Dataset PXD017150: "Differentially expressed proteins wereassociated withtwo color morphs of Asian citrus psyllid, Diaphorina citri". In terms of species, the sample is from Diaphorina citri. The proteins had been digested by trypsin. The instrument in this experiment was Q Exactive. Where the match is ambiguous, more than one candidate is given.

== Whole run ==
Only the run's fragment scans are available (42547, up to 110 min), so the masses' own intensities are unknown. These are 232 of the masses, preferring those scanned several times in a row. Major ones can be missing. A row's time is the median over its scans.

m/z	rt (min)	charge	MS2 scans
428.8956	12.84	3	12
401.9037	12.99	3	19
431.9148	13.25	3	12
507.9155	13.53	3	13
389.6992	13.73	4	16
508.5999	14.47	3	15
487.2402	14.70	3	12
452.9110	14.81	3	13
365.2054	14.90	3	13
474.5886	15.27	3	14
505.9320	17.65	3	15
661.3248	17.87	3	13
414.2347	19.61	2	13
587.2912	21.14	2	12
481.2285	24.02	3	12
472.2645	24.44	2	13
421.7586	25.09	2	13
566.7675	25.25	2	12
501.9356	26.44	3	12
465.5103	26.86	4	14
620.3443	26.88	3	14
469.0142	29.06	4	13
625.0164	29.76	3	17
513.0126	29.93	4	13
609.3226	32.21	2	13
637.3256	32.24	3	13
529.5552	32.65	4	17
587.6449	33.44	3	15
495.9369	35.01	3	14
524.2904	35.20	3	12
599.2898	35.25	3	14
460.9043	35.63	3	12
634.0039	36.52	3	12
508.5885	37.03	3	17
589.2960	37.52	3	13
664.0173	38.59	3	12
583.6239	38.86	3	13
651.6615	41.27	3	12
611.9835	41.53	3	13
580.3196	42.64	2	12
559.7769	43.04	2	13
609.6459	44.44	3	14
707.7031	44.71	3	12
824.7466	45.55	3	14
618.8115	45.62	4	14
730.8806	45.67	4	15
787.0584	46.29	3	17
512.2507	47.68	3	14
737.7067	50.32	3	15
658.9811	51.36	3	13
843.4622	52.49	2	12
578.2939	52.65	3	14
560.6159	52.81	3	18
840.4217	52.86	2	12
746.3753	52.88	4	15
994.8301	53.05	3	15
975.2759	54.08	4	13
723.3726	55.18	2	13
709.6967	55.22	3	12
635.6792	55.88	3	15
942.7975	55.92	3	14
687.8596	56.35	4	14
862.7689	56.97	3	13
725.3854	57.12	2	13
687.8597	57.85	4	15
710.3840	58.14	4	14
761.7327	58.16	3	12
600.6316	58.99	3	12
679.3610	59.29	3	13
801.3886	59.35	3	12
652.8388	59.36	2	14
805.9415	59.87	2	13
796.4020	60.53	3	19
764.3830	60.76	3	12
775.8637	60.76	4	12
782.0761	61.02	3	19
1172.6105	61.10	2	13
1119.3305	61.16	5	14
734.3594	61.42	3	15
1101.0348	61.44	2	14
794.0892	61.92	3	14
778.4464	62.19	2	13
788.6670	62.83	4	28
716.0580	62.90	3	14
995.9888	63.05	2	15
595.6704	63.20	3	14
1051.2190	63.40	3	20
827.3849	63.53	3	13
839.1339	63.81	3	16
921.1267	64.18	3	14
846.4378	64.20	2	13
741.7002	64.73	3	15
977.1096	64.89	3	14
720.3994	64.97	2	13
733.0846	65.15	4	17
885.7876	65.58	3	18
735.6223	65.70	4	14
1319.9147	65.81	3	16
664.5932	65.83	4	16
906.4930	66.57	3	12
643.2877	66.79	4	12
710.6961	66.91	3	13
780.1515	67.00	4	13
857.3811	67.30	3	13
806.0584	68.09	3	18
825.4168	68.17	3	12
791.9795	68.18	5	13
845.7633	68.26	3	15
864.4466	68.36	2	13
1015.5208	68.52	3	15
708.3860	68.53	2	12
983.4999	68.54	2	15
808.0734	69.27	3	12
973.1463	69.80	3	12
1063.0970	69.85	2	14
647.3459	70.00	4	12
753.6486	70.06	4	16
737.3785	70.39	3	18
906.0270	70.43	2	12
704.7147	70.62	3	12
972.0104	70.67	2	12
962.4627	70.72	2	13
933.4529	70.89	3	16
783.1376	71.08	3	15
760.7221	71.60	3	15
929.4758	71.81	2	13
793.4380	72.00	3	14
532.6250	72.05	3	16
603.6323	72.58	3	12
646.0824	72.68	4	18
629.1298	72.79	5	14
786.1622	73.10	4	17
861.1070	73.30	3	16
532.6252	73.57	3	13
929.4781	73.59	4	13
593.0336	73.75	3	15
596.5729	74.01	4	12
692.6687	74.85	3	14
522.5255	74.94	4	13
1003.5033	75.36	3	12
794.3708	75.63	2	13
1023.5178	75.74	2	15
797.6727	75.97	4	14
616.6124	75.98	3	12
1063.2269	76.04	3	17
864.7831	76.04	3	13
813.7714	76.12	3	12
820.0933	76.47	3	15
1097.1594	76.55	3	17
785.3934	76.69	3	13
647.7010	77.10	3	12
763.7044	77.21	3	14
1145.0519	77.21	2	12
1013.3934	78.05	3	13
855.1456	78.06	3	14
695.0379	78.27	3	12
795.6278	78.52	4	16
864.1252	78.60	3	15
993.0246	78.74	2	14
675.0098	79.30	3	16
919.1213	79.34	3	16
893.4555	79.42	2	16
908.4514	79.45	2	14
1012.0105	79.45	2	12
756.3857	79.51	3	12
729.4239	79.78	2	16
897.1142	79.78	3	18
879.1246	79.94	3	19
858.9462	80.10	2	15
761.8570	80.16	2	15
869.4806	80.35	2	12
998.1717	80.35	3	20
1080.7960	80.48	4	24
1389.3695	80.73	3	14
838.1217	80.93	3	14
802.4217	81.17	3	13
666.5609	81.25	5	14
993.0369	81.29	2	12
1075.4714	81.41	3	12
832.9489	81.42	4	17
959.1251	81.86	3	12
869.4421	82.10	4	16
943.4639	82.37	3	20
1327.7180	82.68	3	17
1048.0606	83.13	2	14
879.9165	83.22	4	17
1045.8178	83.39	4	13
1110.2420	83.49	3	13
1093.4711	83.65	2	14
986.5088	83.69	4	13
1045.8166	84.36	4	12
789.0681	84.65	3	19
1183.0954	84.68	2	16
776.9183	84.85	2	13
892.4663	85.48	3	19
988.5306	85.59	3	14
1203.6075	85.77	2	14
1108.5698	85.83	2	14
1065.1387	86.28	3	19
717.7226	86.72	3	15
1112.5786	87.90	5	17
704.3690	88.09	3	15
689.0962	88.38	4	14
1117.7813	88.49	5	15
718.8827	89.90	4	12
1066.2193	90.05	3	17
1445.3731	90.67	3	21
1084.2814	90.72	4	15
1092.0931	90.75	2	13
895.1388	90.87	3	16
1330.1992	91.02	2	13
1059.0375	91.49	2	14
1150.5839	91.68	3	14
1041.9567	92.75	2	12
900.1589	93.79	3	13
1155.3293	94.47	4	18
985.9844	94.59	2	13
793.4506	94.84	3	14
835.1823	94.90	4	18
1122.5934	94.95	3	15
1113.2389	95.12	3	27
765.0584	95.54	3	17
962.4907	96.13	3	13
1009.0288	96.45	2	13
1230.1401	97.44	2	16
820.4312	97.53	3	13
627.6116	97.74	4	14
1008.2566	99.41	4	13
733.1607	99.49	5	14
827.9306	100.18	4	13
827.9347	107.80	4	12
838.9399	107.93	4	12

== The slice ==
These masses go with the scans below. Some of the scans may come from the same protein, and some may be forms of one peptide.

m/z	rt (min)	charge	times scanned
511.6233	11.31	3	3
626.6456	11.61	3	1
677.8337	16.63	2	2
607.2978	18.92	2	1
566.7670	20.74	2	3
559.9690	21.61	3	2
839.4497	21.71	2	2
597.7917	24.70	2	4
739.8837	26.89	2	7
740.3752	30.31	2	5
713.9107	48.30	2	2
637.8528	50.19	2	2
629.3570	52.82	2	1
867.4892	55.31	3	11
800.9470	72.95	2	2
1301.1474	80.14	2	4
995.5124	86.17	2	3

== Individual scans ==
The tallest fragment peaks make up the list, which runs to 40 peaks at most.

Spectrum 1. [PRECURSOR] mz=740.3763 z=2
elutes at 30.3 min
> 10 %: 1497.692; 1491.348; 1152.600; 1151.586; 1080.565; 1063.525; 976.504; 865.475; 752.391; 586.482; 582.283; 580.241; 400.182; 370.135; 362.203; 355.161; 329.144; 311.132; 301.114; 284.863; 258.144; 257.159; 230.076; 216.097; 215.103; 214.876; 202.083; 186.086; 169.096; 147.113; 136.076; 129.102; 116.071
Top candidate: VN(+0.98)NASQIGLGYSQK
Chance of being right: 98%
Fragment ions: 129.102 is y1-H2O, 136.076 is imm(Y), 147.113 is y1, 186.086 is int NA, 202.083 is int N(+0.98)N-CO, 215.103 is b2, 216.097 is int SQ, 230.076 is int N(+0.98)N, 257.159 is y2-H2O, 258.144 is y2-NH3, 301.114 is int N(+0.98)NA, 311.132 is b3-H2O, 329.144 is b3, 362.203 is y3, 400.182 is b4, 582.283 is y5, 752.391 is y7, 865.475 is y8, 976.504 is y9-NH3, 1063.525 is y10-NH3, 1080.565 is y10

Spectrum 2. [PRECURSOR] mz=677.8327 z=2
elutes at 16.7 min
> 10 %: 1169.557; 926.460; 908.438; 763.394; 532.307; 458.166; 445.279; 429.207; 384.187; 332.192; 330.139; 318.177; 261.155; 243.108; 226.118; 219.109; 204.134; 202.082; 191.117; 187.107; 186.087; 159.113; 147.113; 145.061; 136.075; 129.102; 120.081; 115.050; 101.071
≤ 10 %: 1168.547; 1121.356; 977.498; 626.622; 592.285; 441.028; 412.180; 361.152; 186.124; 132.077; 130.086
Top candidate: VSGGQYSGSSIAGGK
Chance of being right: 99%
Fragment ions: 101.071 is imm(Q), 115.050 is int GG, 129.102 is y1-H2O, 130.086 is y1-NH3, 136.075 is imm(Y), 145.061 is int SG, 147.113 is y1, 159.113 is a2, 186.087 is int GQ, 186.124 is y2-H2O, 187.107 is b2, 202.082 is int SGG, 204.134 is y2, 226.118 is b3-H2O, 243.108 is int GGQ, 261.155 is y3, 330.139 is int SGGQ, 332.192 is y4, 412.180 is b5-NH3, 429.207 is b5, 445.279 is y5, 532.307 is y6, 763.394 is y9, 908.438 is y10-H2O, 926.460 is y10, 1168.547 is y13, 1169.557 is y13+i

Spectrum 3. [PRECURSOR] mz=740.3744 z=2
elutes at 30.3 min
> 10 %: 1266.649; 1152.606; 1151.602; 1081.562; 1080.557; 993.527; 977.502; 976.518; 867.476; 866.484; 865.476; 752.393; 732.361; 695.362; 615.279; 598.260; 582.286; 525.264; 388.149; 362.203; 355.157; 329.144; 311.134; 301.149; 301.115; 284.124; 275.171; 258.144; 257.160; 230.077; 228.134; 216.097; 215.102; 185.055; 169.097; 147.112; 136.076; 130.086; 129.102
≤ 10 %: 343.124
The same precursor as scan 1 and at about the same time. The peaks in common include scan 1's b2, b3, y1, y3, y5, y7, y8 and y10.
Top candidate: VN(+0.98)NASQIGLGYSQK
Chance of being right: 95%
Fragment ions: 129.102 is y1-H2O, 130.086 is y1-NH3, 136.076 is imm(Y), 147.112 is y1, 215.102 is b2, 216.097 is int SQ, 228.134 is int GLG, 230.077 is int N(+0.98)N, 257.160 is y2-H2O, 258.144 is y2-NH3, 275.171 is y2, 301.115 is int N(+0.98)NA, 301.149 is a3, 311.134 is b3-H2O, 329.144 is b3, 362.203 is y3, 525.264 is y4, 582.286 is y5, 615.279 is b6, 695.362 is y6, 752.393 is y7, 865.476 is y8, 866.484 is y8+i, 976.518 is y9-NH3, 993.527 is y9, 1080.557 is y10, 1151.602 is y11

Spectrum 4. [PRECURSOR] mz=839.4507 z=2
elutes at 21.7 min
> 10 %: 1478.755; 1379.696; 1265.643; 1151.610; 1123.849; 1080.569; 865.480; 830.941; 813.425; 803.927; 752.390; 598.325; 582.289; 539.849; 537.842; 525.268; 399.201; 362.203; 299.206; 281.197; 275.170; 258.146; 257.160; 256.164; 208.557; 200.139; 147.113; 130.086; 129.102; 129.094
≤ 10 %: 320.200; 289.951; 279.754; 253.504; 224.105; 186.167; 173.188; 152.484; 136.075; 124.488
Compared with scan 1, the neutral mass is about 198.15 Da heavier. The peaks in common include scan 1's y1, y3, y5, y7, y8 and y10. Moved by the same mass: that scan's b4 to 598.325 (b6 here).
Top candidate: AKVNNASQIGLGYSQK
Chance of being right: 99%
Fragment ions: 129.102 is y1-H2O, 130.086 is y1-NH3, 136.075 is imm(Y), 147.113 is y1, 200.139 is b2, 257.160 is y2-H2O, 258.146 is y2-NH3, 275.170 is y2, 281.197 is b3-H2O, 299.206 is b3, 362.203 is y3, 399.201 is int VNNA, 525.268 is y4, 582.289 is y5, 598.325 is b6, 752.390 is y7, 803.927 is y15(2+), 813.425 is b8, 830.941 is precursor-NH3(2+), 865.480 is y8, 1080.569 is y10, 1151.610 is y11, 1265.643 is y12, 1379.696 is y13, 1478.755 is y14

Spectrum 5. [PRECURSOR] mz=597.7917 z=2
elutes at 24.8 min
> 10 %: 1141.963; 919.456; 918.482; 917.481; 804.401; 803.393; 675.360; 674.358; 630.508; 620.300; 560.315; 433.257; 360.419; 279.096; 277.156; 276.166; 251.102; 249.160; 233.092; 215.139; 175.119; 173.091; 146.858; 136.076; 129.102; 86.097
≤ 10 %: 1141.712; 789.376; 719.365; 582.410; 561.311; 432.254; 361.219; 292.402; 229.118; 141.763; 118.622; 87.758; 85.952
Top candidate: YDLENQASVR
Chance of being right: 99%
Fragment ions: 86.097 is imm(L/I), 136.076 is imm(Y), 175.119 is y1, 229.118 is int DL, 251.102 is a2, 279.096 is b2, 361.219 is y3, 432.254 is y4, 560.315 is y5, 674.358 is y6, 803.393 is y7

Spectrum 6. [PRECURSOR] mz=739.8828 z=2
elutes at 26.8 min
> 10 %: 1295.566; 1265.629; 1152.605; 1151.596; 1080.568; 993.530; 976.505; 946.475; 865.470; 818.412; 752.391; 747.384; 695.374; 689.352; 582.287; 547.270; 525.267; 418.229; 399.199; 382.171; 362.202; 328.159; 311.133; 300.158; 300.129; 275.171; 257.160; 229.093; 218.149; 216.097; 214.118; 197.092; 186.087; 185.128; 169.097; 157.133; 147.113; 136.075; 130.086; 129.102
Relative to scan 3, this peptide measures about 0.98 Da lighter. Shared peaks include scan 3's y4, y5, y6, y7, y8, y9, y10 and y11. Shifted by that mass: scan 3's b2 to 214.118, b3 to 328.159.
Top candidate: VNNASQIGLGYSQK
Chance of being right: 99%
Fragment ions: 129.102 is y1-H2O, 130.086 is y1-NH3, 136.075 is imm(Y), 147.113 is y1, 186.087 is int NA, 197.092 is b2-NH3, 214.118 is b2, 216.097 is int SQ, 229.093 is int NN, 257.160 is y2-H2O, 275.171 is y2, 300.129 is int NNA, 311.133 is b3-NH3, 328.159 is b3, 362.202 is y3, 382.171 is b4-NH3, 399.199 is b4, 525.267 is y4, 582.287 is y5, 695.374 is y6, 752.391 is y7, 865.470 is y8, 976.505 is y9-NH3, 993.530 is y9, 1080.568 is y10, 1151.596 is y11, 1265.629 is y12

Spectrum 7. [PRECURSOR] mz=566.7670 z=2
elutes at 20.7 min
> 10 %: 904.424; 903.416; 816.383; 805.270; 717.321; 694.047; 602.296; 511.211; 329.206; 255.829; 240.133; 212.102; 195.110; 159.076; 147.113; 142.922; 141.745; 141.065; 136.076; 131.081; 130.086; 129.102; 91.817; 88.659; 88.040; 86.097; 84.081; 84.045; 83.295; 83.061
Top candidate: ASASVDYYTR
Chance of being right: 99%
Fragment ions: 88.040 is imm(D), 131.081 is a2, 136.076 is imm(Y), 141.065 is b2-H2O, 159.076 is b2, 212.102 is b3-H2O, 602.296 is y4, 717.321 is y5, 816.383 is y6, 903.416 is y7, 904.424 is y7+i

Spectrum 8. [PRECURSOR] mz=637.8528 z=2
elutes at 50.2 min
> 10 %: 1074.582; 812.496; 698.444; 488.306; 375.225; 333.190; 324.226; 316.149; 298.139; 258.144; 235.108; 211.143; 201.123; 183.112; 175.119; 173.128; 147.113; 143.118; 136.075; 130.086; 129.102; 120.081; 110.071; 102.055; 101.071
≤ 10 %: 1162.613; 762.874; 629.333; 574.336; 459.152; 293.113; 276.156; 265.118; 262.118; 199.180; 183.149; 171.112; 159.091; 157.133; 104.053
Top candidate: LSDFNPLLVEK
Chance of being right: 99%
Fragment ions: 102.055 is imm(E), 120.081 is imm(F), 129.102 is y1-H2O, 130.086 is y1-NH3, 147.113 is y1, 173.128 is a2, 183.112 is b2-H2O, 183.149 is int PL-CO, 201.123 is b2, 211.143 is int PL, 258.144 is y2-H2O, 262.118 is int FN, 276.156 is y2, 298.139 is b3-H2O, 316.149 is b3, 324.226 is int PLL, 375.225 is y3, 488.306 is y4, 629.333 is precursor-NH3(2+), 698.444 is y6, 812.496 is y7, 1074.582 is y9

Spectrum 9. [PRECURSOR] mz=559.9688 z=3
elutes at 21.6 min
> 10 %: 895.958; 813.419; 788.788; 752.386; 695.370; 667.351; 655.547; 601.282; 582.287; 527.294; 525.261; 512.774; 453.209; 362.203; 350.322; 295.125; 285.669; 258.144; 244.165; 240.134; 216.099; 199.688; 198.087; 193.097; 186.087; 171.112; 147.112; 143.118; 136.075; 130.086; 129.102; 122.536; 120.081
Same neutral mass as scan 4, at another charge and at about the same time. The peaks in common include scan 4's b8, y1, y3, y4, y5 and y7.
Top candidate: AKVNNASQIGLGYSQK
Chance of being right: 99%
Fragment ions: 129.102 is y1-H2O, 130.086 is y1-NH3, 136.075 is imm(Y), 143.118 is int IG-CO, 147.112 is y1, 171.112 is int IG, 186.087 is int NA, 198.087 is int SQ-H2O, 216.099 is int SQ, 258.144 is y2-NH3, 362.203 is y3, 525.261 is y4, 527.294 is b5, 582.287 is y5, 667.351 is b7-H2O, 695.370 is y6, 752.386 is y7, 813.419 is b8

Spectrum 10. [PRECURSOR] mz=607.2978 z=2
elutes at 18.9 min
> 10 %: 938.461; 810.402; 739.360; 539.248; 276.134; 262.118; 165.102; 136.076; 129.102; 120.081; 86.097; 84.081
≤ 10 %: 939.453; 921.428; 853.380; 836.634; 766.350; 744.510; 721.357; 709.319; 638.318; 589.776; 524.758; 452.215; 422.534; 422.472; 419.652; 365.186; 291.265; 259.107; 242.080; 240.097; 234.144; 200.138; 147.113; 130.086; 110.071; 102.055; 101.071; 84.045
Top candidate: FQQATVSSSMK
Chance of being right: 99%
Fragment ions: 84.045 is imm(Q-NH3), 84.081 is imm(K-NH3), 101.071 is imm(Q), 120.081 is imm(F), 129.102 is y1-H2O, 130.086 is y1-NH3, 147.113 is y1, 259.107 is b2-NH3, 276.134 is b2, 365.186 is y3, 452.215 is y4, 524.758 is y10-H2O(2+), 539.248 is y5, 638.318 is y6, 721.357 is y7-H2O, 739.360 is y7, 810.402 is y8, 921.428 is y9-NH3, 938.461 is y9

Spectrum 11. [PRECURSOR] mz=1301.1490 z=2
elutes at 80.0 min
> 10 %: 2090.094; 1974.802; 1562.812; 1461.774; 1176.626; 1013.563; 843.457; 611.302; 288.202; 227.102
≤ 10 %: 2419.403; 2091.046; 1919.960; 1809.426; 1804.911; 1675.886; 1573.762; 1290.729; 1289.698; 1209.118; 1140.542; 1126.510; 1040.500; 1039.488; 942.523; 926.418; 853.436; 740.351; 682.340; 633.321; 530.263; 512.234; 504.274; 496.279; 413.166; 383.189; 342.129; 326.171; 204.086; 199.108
Top candidate: ADPEVGLDELTGDIYAVPLETDIR
Chance of being right: 99%
Fragment ions: 199.108 is int PE-CO, 227.102 is int PE, 288.202 is y2, 326.171 is int PEV, 342.129 is int DPE, 413.166 is b4, 496.279 is int PEVGL, 504.274 is y4, 512.234 is b5, 611.302 is int PEVGLD, 633.321 is y5, 682.340 is b7, 843.457 is y7, 926.418 is b9, 942.523 is y8, 1013.563 is y9, 1039.488 is b10, 1040.500 is b10+i, 1140.542 is b11, 1176.626 is y10, 1289.698 is y11, 1461.774 is y13, 1562.812 is y14, 1675.886 is y15, 1804.911 is y16, 1919.960 is y17, 2090.094 is y19

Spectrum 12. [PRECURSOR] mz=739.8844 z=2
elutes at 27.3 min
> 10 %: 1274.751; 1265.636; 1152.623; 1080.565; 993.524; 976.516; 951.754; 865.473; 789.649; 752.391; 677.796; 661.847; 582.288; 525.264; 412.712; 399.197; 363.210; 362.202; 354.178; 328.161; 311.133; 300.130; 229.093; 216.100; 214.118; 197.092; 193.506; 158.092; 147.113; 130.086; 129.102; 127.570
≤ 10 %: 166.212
The same precursor as scan 6. The peaks in common include that scan's y3, y4, y5, y7, y8, y9, y10 and y12.
Top candidate: VNNASQIGLGYSQK
Chance of being right: 99%
Fragment ions: 129.102 is y1-H2O, 130.086 is y1-NH3, 147.113 is y1, 197.092 is b2-NH3, 214.118 is b2, 229.093 is int NN, 300.130 is int NNA, 311.133 is b3-NH3, 328.161 is b3, 362.202 is y3, 399.197 is b4, 525.264 is y4, 582.288 is y5, 752.391 is y7, 865.473 is y8, 976.516 is y9-NH3, 993.524 is y9, 1080.565 is y10, 1265.636 is y12

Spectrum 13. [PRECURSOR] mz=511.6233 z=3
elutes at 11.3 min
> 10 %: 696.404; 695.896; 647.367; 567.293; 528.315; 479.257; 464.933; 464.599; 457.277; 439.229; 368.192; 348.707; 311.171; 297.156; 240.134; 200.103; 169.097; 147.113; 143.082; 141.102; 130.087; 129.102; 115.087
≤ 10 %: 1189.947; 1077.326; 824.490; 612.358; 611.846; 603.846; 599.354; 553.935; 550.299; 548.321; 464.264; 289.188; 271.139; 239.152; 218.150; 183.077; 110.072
Top candidate: AAPAQAAQKPAAPAAAK
Chance of being right: 99%
Fragment ions: 115.087 is a2, 129.102 is y1-H2O, 130.087 is y1-NH3, 141.102 is int AP-CO, 143.082 is b2, 147.113 is y1, 169.097 is int AP, 200.103 is int AQ, 218.150 is y2, 240.134 is b3, 271.139 is int AQA, 289.188 is y3, 297.156 is int PAQ, 311.171 is b4, 348.707 is y8(2+), 368.192 is int APAQ, 439.229 is b5, 457.277 is y5, 464.264 is y15(3+), 464.599 is y15(3+)+i, 464.933 is y15(3+)+2i, 528.315 is y6, 567.293 is int PAQAAQ, 599.354 is y7, 611.846 is y13(2+), 647.367 is y14(2+), 695.896 is y15(2+), 696.404 is y8, 824.490 is y9

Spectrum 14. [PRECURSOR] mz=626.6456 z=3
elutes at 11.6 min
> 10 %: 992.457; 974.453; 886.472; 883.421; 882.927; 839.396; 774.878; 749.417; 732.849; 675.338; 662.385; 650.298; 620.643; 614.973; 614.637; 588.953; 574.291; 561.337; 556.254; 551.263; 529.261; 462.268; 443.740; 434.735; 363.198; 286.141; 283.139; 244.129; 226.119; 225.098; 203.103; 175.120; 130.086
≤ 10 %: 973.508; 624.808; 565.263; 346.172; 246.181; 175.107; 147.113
Top candidate: LGDKDTTSSSHSTVVSTR
Chance of being right: 99%
Fragment ions: 175.107 is int TT-CO, 175.120 is y1, 203.103 is int TT, 225.098 is int SH, 244.129 is int DK, 286.141 is b3, 346.172 is y3-NH3, 363.198 is y3, 434.735 is y8-H2O(2+), 443.740 is y8(2+), 462.268 is y4, 529.261 is b5, 556.254 is b11-H2O(2+), 561.337 is y5, 565.263 is b11(2+), 574.291 is y11(2+), 588.953 is y17(3+), 620.643 is precursor-H2O(3+), 624.808 is y12(2+), 650.298 is b13-H2O(2+), 662.385 is y6, 675.338 is y13(2+), 732.849 is y14(2+), 749.417 is y7, 882.927 is y17(2+), 883.421 is y17(2+)+i, 886.472 is y8, 973.508 is y9, 974.453 is b10-H2O, 992.457 is b10

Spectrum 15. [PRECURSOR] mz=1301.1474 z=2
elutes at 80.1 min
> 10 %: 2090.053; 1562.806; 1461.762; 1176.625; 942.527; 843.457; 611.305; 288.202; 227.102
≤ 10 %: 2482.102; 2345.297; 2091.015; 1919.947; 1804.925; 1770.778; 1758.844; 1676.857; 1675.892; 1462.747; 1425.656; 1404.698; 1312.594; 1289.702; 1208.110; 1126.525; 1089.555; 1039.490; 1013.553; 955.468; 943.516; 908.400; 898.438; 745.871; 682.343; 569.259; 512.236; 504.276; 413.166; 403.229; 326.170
The same precursor as scan 11 and at about the same time. Recurring here: that scan's y10, y11, y13, y14, y15, y16, y17 and y19.
Top candidate: ADPEVGLDELTGDIYAVPLETDIR
Chance of being right: 99%
Fragment ions: 227.102 is int PE, 288.202 is y2, 326.170 is int PEV, 403.229 is y3, 413.166 is b4, 504.276 is y4, 512.236 is b5, 569.259 is b6, 611.305 is int PEVGLD, 682.343 is b7, 843.457 is y7, 908.400 is b9-H2O, 942.527 is y8, 1013.553 is y9, 1039.490 is b10, 1176.625 is y10, 1208.110 is y22(2+), 1289.702 is y11, 1312.594 is b13, 1425.656 is b14, 1461.762 is y13, 1562.806 is y14, 1675.892 is y15, 1758.844 is b17, 1804.925 is y16, 1919.947 is y17, 2090.053 is y19

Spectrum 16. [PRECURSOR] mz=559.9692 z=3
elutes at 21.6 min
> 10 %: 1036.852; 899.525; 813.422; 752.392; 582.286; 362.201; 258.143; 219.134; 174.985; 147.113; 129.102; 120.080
Same neutral mass as scan 4, in a different charge state and at about the same time. Recurring here: scan 4's b8, y1, y3, y5 and y7.
Top candidate: AKVNNASQIGLGYSQK
Chance of being right: 90%
Fragment ions: 129.102 is y1-H2O, 147.113 is y1, 258.143 is y2-NH3, 362.201 is y3, 582.286 is y5, 752.392 is y7, 813.422 is b8

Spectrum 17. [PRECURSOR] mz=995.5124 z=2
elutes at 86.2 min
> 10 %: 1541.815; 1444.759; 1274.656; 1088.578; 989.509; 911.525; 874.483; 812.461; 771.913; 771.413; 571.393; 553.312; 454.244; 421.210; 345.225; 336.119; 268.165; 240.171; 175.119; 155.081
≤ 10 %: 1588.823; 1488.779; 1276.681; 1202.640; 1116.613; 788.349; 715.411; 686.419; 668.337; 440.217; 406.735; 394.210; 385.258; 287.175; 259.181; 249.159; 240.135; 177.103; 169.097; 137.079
Top candidate: GDYIPGIWVDGMDILAVR
Chance of being right: 99%
Fragment ions: 155.081 is int PG, 175.119 is y1, 268.165 is int IPG, 336.119 is b3, 345.225 is y3, 454.244 is int PGIW, 553.312 is int PGIWV, 571.393 is y5, 668.337 is int PGIWVD, 686.419 is y6, 771.413 is y14(2+), 771.913 is y14(2+)+i, 874.483 is y8, 989.509 is y9, 1088.578 is y10, 1274.656 is y11, 1444.759 is y13, 1541.815 is y14

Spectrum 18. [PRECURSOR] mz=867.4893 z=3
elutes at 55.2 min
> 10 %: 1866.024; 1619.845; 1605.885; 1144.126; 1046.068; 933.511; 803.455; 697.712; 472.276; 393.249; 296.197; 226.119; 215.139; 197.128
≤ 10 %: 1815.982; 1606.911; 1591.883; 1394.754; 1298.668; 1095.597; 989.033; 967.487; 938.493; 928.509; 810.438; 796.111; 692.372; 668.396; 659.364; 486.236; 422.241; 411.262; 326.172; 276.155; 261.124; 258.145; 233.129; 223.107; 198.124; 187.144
Top candidate: no peptide assigned

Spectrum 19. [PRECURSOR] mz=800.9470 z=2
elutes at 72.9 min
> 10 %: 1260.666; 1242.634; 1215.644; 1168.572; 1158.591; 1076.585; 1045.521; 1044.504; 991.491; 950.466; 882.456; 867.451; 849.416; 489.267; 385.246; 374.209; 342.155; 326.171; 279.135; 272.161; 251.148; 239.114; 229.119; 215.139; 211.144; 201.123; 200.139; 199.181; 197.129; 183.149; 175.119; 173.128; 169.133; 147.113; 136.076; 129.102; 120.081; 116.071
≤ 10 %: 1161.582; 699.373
Top candidate: not identified

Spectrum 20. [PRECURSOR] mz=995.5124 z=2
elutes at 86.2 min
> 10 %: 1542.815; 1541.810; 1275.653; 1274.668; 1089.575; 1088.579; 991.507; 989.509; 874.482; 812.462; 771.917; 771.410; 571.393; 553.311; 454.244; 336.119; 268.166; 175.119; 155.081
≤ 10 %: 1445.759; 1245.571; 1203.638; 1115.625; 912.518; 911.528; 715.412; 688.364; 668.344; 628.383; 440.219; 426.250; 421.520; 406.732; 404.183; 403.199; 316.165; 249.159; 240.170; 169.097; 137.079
Same precursor as scan 17 and at about the same time. The peaks in common include that scan's y1, y5, y8, y9, y10, y11, y14 and y14(2+).
Top candidate: GDYIPGIWVDGMDILAVR
Chance of being right: 90%
Fragment ions: 175.119 is y1, 268.166 is int IPG, 336.119 is b3, 454.244 is int PGIW, 553.311 is int PGIWV, 571.393 is y5, 668.344 is int PGIWVD, 771.410 is y14(2+), 874.482 is y8, 989.509 is y9, 1088.579 is y10, 1089.575 is y10+i, 1274.668 is y11, 1541.810 is y14

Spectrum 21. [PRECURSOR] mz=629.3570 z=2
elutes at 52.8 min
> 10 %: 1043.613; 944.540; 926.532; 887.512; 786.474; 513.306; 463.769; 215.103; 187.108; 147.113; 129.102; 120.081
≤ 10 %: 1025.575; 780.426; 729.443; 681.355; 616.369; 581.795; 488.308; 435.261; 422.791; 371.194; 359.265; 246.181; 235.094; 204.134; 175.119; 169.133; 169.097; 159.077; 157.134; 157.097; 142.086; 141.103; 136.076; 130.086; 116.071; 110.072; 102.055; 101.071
Top candidate: DVVGTGLQELVK
Chance of being right: 99%
Fragment ions: 101.071 is imm(Q), 102.055 is imm(E), 129.102 is y1-H2O, 130.086 is y1-NH3, 147.113 is y1, 157.097 is int VG, 159.077 is int GT, 187.108 is a2, 215.103 is b2, 246.181 is y2, 359.265 is y3, 371.194 is b4, 435.261 is y8-H2O(2+), 463.769 is y9-H2O(2+), 488.308 is y4, 513.306 is y10-H2O(2+), 616.369 is y5, 729.443 is y6, 786.474 is y7, 887.512 is y8, 926.532 is y9-H2O, 944.540 is y9, 1043.613 is y10

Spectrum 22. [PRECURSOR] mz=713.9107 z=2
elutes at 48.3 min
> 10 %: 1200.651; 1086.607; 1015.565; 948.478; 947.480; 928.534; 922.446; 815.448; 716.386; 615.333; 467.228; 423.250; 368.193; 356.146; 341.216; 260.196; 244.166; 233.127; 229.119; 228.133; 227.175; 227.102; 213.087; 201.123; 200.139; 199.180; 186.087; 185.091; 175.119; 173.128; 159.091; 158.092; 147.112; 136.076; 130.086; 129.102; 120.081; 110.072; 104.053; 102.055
Top candidate: ILNASLVTPEELK
Chance of being right: 99%
Fragment ions: 102.055 is imm(E), 129.102 is y1-H2O, 130.086 is y1-NH3, 147.112 is y1, 158.092 is int NA-CO, 173.128 is int SL-CO, 186.087 is int NA, 199.180 is a2, 200.139 is int LN-CO, 201.123 is int SL, 227.102 is int PE, 227.175 is b2, 228.133 is int LN, 260.196 is y2, 341.216 is b3, 356.146 is int PEE, 615.333 is y5, 716.386 is y6, 815.448 is y7, 928.534 is y8, 1015.565 is y9, 1086.607 is y10, 1200.651 is y11

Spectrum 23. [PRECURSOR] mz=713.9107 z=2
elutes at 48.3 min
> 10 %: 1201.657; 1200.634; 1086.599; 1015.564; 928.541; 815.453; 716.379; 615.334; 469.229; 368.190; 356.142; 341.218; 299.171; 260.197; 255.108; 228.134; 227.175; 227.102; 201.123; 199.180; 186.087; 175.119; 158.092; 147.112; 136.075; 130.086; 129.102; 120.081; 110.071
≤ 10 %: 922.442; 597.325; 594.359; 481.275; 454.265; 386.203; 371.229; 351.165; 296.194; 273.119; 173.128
The same precursor as scan 22 and at about the same time. Recurring here: that scan's y2, y5, y6, y7, y8, y9, y10 and y11.
Top candidate: ILNASLVTPEELK
Chance of being right: 99%
Fragment ions: 129.102 is y1-H2O, 130.086 is y1-NH3, 147.112 is y1, 158.092 is int NA-CO, 173.128 is int SL-CO, 186.087 is int NA, 199.180 is a2, 201.123 is int SL, 227.102 is int PE, 227.175 is b2, 228.134 is int LN, 255.108 is int NAS-H2O, 260.197 is y2, 273.119 is int NAS, 299.171 is int LNA, 341.218 is b3, 356.142 is int PEE, 371.229 is y3-H2O, 386.203 is int LNAS, 469.229 is int PEEL, 481.275 is b5-H2O, 594.359 is b6-H2O, 597.325 is y5-H2O, 615.334 is y5, 716.379 is y6, 815.453 is y7, 928.541 is y8, 1015.564 is y9, 1086.599 is y10, 1200.634 is y11

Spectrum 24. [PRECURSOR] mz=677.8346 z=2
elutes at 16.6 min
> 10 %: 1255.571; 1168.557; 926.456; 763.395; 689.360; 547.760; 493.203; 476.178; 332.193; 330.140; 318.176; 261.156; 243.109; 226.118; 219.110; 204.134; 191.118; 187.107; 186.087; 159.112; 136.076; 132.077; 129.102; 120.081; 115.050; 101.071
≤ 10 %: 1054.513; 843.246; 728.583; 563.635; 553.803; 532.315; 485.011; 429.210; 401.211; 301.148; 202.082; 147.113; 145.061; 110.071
The same precursor as scan 2 and at about the same time. The peaks in common include that scan's y1, y2, y3, y4, y6, y9, y10 and y13.
Top candidate: VSGGQYSGSSIAGGK
Chance of being right: 99%
Fragment ions: 101.071 is imm(Q), 115.050 is int GG, 129.102 is y1-H2O, 136.076 is imm(Y), 145.061 is int SG, 147.113 is y1, 159.112 is a2, 186.087 is int GQ, 187.107 is b2, 202.082 is int SGG, 204.134 is y2, 226.118 is b3-H2O, 243.109 is int GGQ, 261.156 is y3, 301.148 is b4, 330.140 is int SGGQ, 332.193 is y4, 401.211 is a5, 429.210 is b5, 532.315 is y6, 547.760 is y12-NH3(2+), 763.395 is y9, 926.456 is y10, 1054.513 is y11, 1168.557 is y13

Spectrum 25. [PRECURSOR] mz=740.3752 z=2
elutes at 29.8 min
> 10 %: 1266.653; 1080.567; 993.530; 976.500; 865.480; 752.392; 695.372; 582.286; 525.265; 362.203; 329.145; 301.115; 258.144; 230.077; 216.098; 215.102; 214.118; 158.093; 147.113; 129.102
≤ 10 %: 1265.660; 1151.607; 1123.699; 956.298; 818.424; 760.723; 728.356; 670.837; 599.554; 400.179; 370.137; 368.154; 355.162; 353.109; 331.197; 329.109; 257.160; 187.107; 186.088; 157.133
Same precursor as scan 3. The peaks in common include scan 3's y4, y5, y6, y7, y8, y9, y10 and y11.
Top candidate: VN(+0.98)NASQIGLGYSQK
Chance of being right: 85%
Lower-ranked matches: VNN(+0.98)ASQIGLGYSQK 10%
Localization is not certain.
Fragment ions (first sequence): 129.102 is y1-H2O, 147.113 is y1, 158.093 is int NA-CO, 186.088 is int NA, 187.107 is a2, 215.102 is b2, 216.098 is int SQ, 230.077 is int N(+0.98)N, 257.160 is y2-H2O, 258.144 is y2-NH3, 301.115 is int N(+0.98)NA, 329.145 is b3, 362.203 is y3, 400.179 is b4, 525.265 is y4, 582.286 is y5, 695.372 is y6, 728.356 is b7, 752.392 is y7, 865.480 is y8, 976.500 is y9-NH3, 993.530 is y9, 1080.567 is y10, 1151.607 is y11

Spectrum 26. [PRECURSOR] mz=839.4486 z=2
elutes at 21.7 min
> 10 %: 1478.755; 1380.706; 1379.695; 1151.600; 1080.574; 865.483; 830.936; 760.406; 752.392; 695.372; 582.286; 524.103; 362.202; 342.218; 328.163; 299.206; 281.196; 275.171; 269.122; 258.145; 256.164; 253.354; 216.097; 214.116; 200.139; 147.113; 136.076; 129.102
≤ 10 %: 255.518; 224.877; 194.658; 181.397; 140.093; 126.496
Same neutral mass as scan 9, in a different charge state and at about the same time. Shared peaks include that scan's y1, y3, y5, y6 and y7.
Top candidate: AKVNNASQIGLGYSQK
Chance of being right: 99%
Fragment ions: 129.102 is y1-H2O, 136.076 is imm(Y), 147.113 is y1, 200.139 is b2, 214.116 is int VN, 216.097 is int SQ, 258.145 is y2-NH3, 275.171 is y2, 281.196 is b3-H2O, 299.206 is b3, 328.163 is int VNN, 362.202 is y3, 582.286 is y5, 695.372 is y6, 752.392 is y7, 830.936 is precursor-NH3(2+), 865.483 is y8, 1080.574 is y10, 1151.600 is y11, 1379.695 is y13, 1380.706 is y13+i, 1478.755 is y14

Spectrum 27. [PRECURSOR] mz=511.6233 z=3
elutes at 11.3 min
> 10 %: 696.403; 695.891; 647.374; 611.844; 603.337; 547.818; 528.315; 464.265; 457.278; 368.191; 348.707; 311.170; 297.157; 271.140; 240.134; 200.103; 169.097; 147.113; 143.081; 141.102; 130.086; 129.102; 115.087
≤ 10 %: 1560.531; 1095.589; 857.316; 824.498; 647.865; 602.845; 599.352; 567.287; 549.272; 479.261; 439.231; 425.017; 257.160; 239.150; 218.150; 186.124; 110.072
The same precursor as scan 13 and at about the same time. The peaks in common include that scan's y7, y8, y8(2+), y9, y13(2+), y14(2+), y15(2+) and y15(3+).
Top candidate: AAPAQAAQKPAAPAAAK
Chance of being right: 99%
Fragment ions: 115.087 is a2, 129.102 is y1-H2O, 130.086 is y1-NH3, 141.102 is int AP-CO, 143.081 is b2, 147.113 is y1, 169.097 is int AP, 200.103 is int AQ, 218.150 is y2, 240.134 is b3, 257.160 is int QK, 271.140 is int AQA, 297.157 is int PAQ, 311.170 is b4, 348.707 is y8(2+), 368.191 is int APAQ, 439.231 is b5, 457.278 is y5, 464.265 is y15(3+), 479.261 is int PAAPAA, 528.315 is y6, 547.818 is y12(2+), 567.287 is int PAQAAQ, 599.352 is y7, 603.337 is y13-NH3(2+), 611.844 is y13(2+), 647.374 is y14(2+), 695.891 is y15(2+), 696.403 is y8, 824.498 is y9

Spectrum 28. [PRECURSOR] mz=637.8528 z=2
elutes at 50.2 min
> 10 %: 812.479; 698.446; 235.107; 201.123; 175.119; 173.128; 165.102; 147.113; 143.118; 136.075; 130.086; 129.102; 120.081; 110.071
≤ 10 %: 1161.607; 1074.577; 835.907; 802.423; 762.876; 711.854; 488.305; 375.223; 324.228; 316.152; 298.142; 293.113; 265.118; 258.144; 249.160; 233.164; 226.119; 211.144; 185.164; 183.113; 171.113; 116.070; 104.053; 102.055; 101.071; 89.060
The same precursor as scan 8 and at about the same time. Recurring here: scan 8's b2, b3, y1, y3, y4, y6, y7 and y9.
Top candidate: LSDFNPLLVEK
Chance of being right: 99%
Fragment ions: 102.055 is imm(E), 120.081 is imm(F), 129.102 is y1-H2O, 130.086 is y1-NH3, 147.113 is y1, 173.128 is a2, 183.113 is b2-H2O, 201.123 is b2, 211.144 is int PL, 258.144 is y2-H2O, 298.142 is b3-H2O, 316.152 is b3, 324.228 is int PLL, 375.223 is y3, 488.305 is y4, 698.446 is y6, 812.479 is y7, 1074.577 is y9, 1161.607 is y10

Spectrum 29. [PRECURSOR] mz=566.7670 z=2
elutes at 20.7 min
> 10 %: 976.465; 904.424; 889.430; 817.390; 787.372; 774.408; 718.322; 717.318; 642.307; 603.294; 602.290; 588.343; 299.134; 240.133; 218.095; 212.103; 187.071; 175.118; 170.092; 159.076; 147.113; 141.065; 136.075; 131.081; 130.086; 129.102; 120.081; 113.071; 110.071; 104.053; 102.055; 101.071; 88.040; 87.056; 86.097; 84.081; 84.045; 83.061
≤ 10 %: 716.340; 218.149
Same precursor as scan 7 and at about the same time. Shared peaks include scan 7's b2, y4 and y5.
Top candidate: ASASVDYYTR
Chance of being right: 90%
Fragment ions: 88.040 is imm(D), 131.081 is a2, 136.075 is imm(Y), 141.065 is b2-H2O, 159.076 is b2, 175.118 is y1, 212.103 is b3-H2O, 299.134 is b4-H2O, 602.290 is y4, 717.318 is y5

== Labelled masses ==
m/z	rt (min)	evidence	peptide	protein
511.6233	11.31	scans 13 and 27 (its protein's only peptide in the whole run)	AAPAQAAQKPAAPAAAK	Late histone H1-like (A0A3Q0J918) (rests on one peptide)
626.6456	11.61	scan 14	LGDKDTTSSSHSTVVSTR	Uncharacterized protein LOC103505282 (A0A3Q0IJR6)
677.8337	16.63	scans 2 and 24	VSGGQYSGSSIAGGK	LOW QUALITY PROTEIN: signaling mucin HKR1-like (A0A3Q0JFD2)
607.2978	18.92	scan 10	FQQATVSSSMK	Uncharacterized protein LOC103505282 (A0A3Q0IJR6)
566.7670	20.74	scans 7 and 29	ASASVDYYTR	Probable pyruvate dehydrogenase E1 component subunit alpha, mitochondrial (A0A1S3DPY9)
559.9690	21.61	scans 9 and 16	AKVNNASQIGLGYSQK	Voltage-dependent anion-selective channel-like (A0A1S4EPN2)
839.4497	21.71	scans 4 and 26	AKVNNASQIGLGYSQK	Voltage-dependent anion-selective channel-like (A0A1S4EPN2)
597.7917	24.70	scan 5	YDLENQASVR	Voltage-dependent anion-selective channel-like (A0A1S4EPN2)
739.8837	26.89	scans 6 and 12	VNNASQIGLGYSQK	Voltage-dependent anion-selective channel-like (A0A1S4EPN2)
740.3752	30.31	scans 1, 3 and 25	VN(+0.98)NASQIGLGYSQK	Voltage-dependent anion-selective channel-like (A0A1S4EPN2)
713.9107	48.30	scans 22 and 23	ILNASLVTPEELK	Probable pyruvate dehydrogenase E1 component subunit alpha, mitochondrial (A0A1S3DPY9)
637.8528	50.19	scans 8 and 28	LSDFNPLLVEK	LOW QUALITY PROTEIN: signaling mucin HKR1-like (A0A3Q0JFD2)
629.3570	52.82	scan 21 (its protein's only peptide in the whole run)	DVVGTGLQELVK	Uncharacterized protein LOC103507787 (A0A1S3CYN9) (rests on one peptide)
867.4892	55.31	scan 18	no label	-
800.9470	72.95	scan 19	no label	-
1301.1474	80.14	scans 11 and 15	ADPEVGLDELTGDIYAVPLETDIR	Probable pyruvate dehydrogenase E1 component subunit alpha, mitochondrial (A0A1S3DPY9)
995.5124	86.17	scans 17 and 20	GDYIPGIWVDGMDILAVR	Probable pyruvate dehydrogenase E1 component subunit alpha, mitochondrial (A0A1S3DPY9)

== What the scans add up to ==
- Scans 1, 3, 4, 5, 6, 9, 12, 16, 25 and 26: 3 peptides of Voltage-dependent anion-selective channel-like (LOC103520845, A0A1S4EPN2). These scans cover residues 223-248 of its 265 residues.
- Scans 2, 8, 24 and 28: 2 peptides of LOW QUALITY PROTEIN: signaling mucin HKR1-like (LOC103517538, A0A3Q0JFD2). These scans cover residues 239-253 and 1483-1493 of its 1741 residues.
- Scans 7, 11, 15, 17, 20, 22, 23 and 29: 4 peptides of Probable pyruvate dehydrogenase E1 component subunit alpha, mitochondrial (LOC103522423, A0A1S3DPY9). These scans cover residues 73-100, 161-173 and 192-215 of its 234 residues.
- Scans 10 and 14: 2 peptides of Uncharacterized protein LOC103505282 (LOC103505282, A0A3Q0IJR6). These scans cover residues 131-148 and 341-351 of its 459 residues.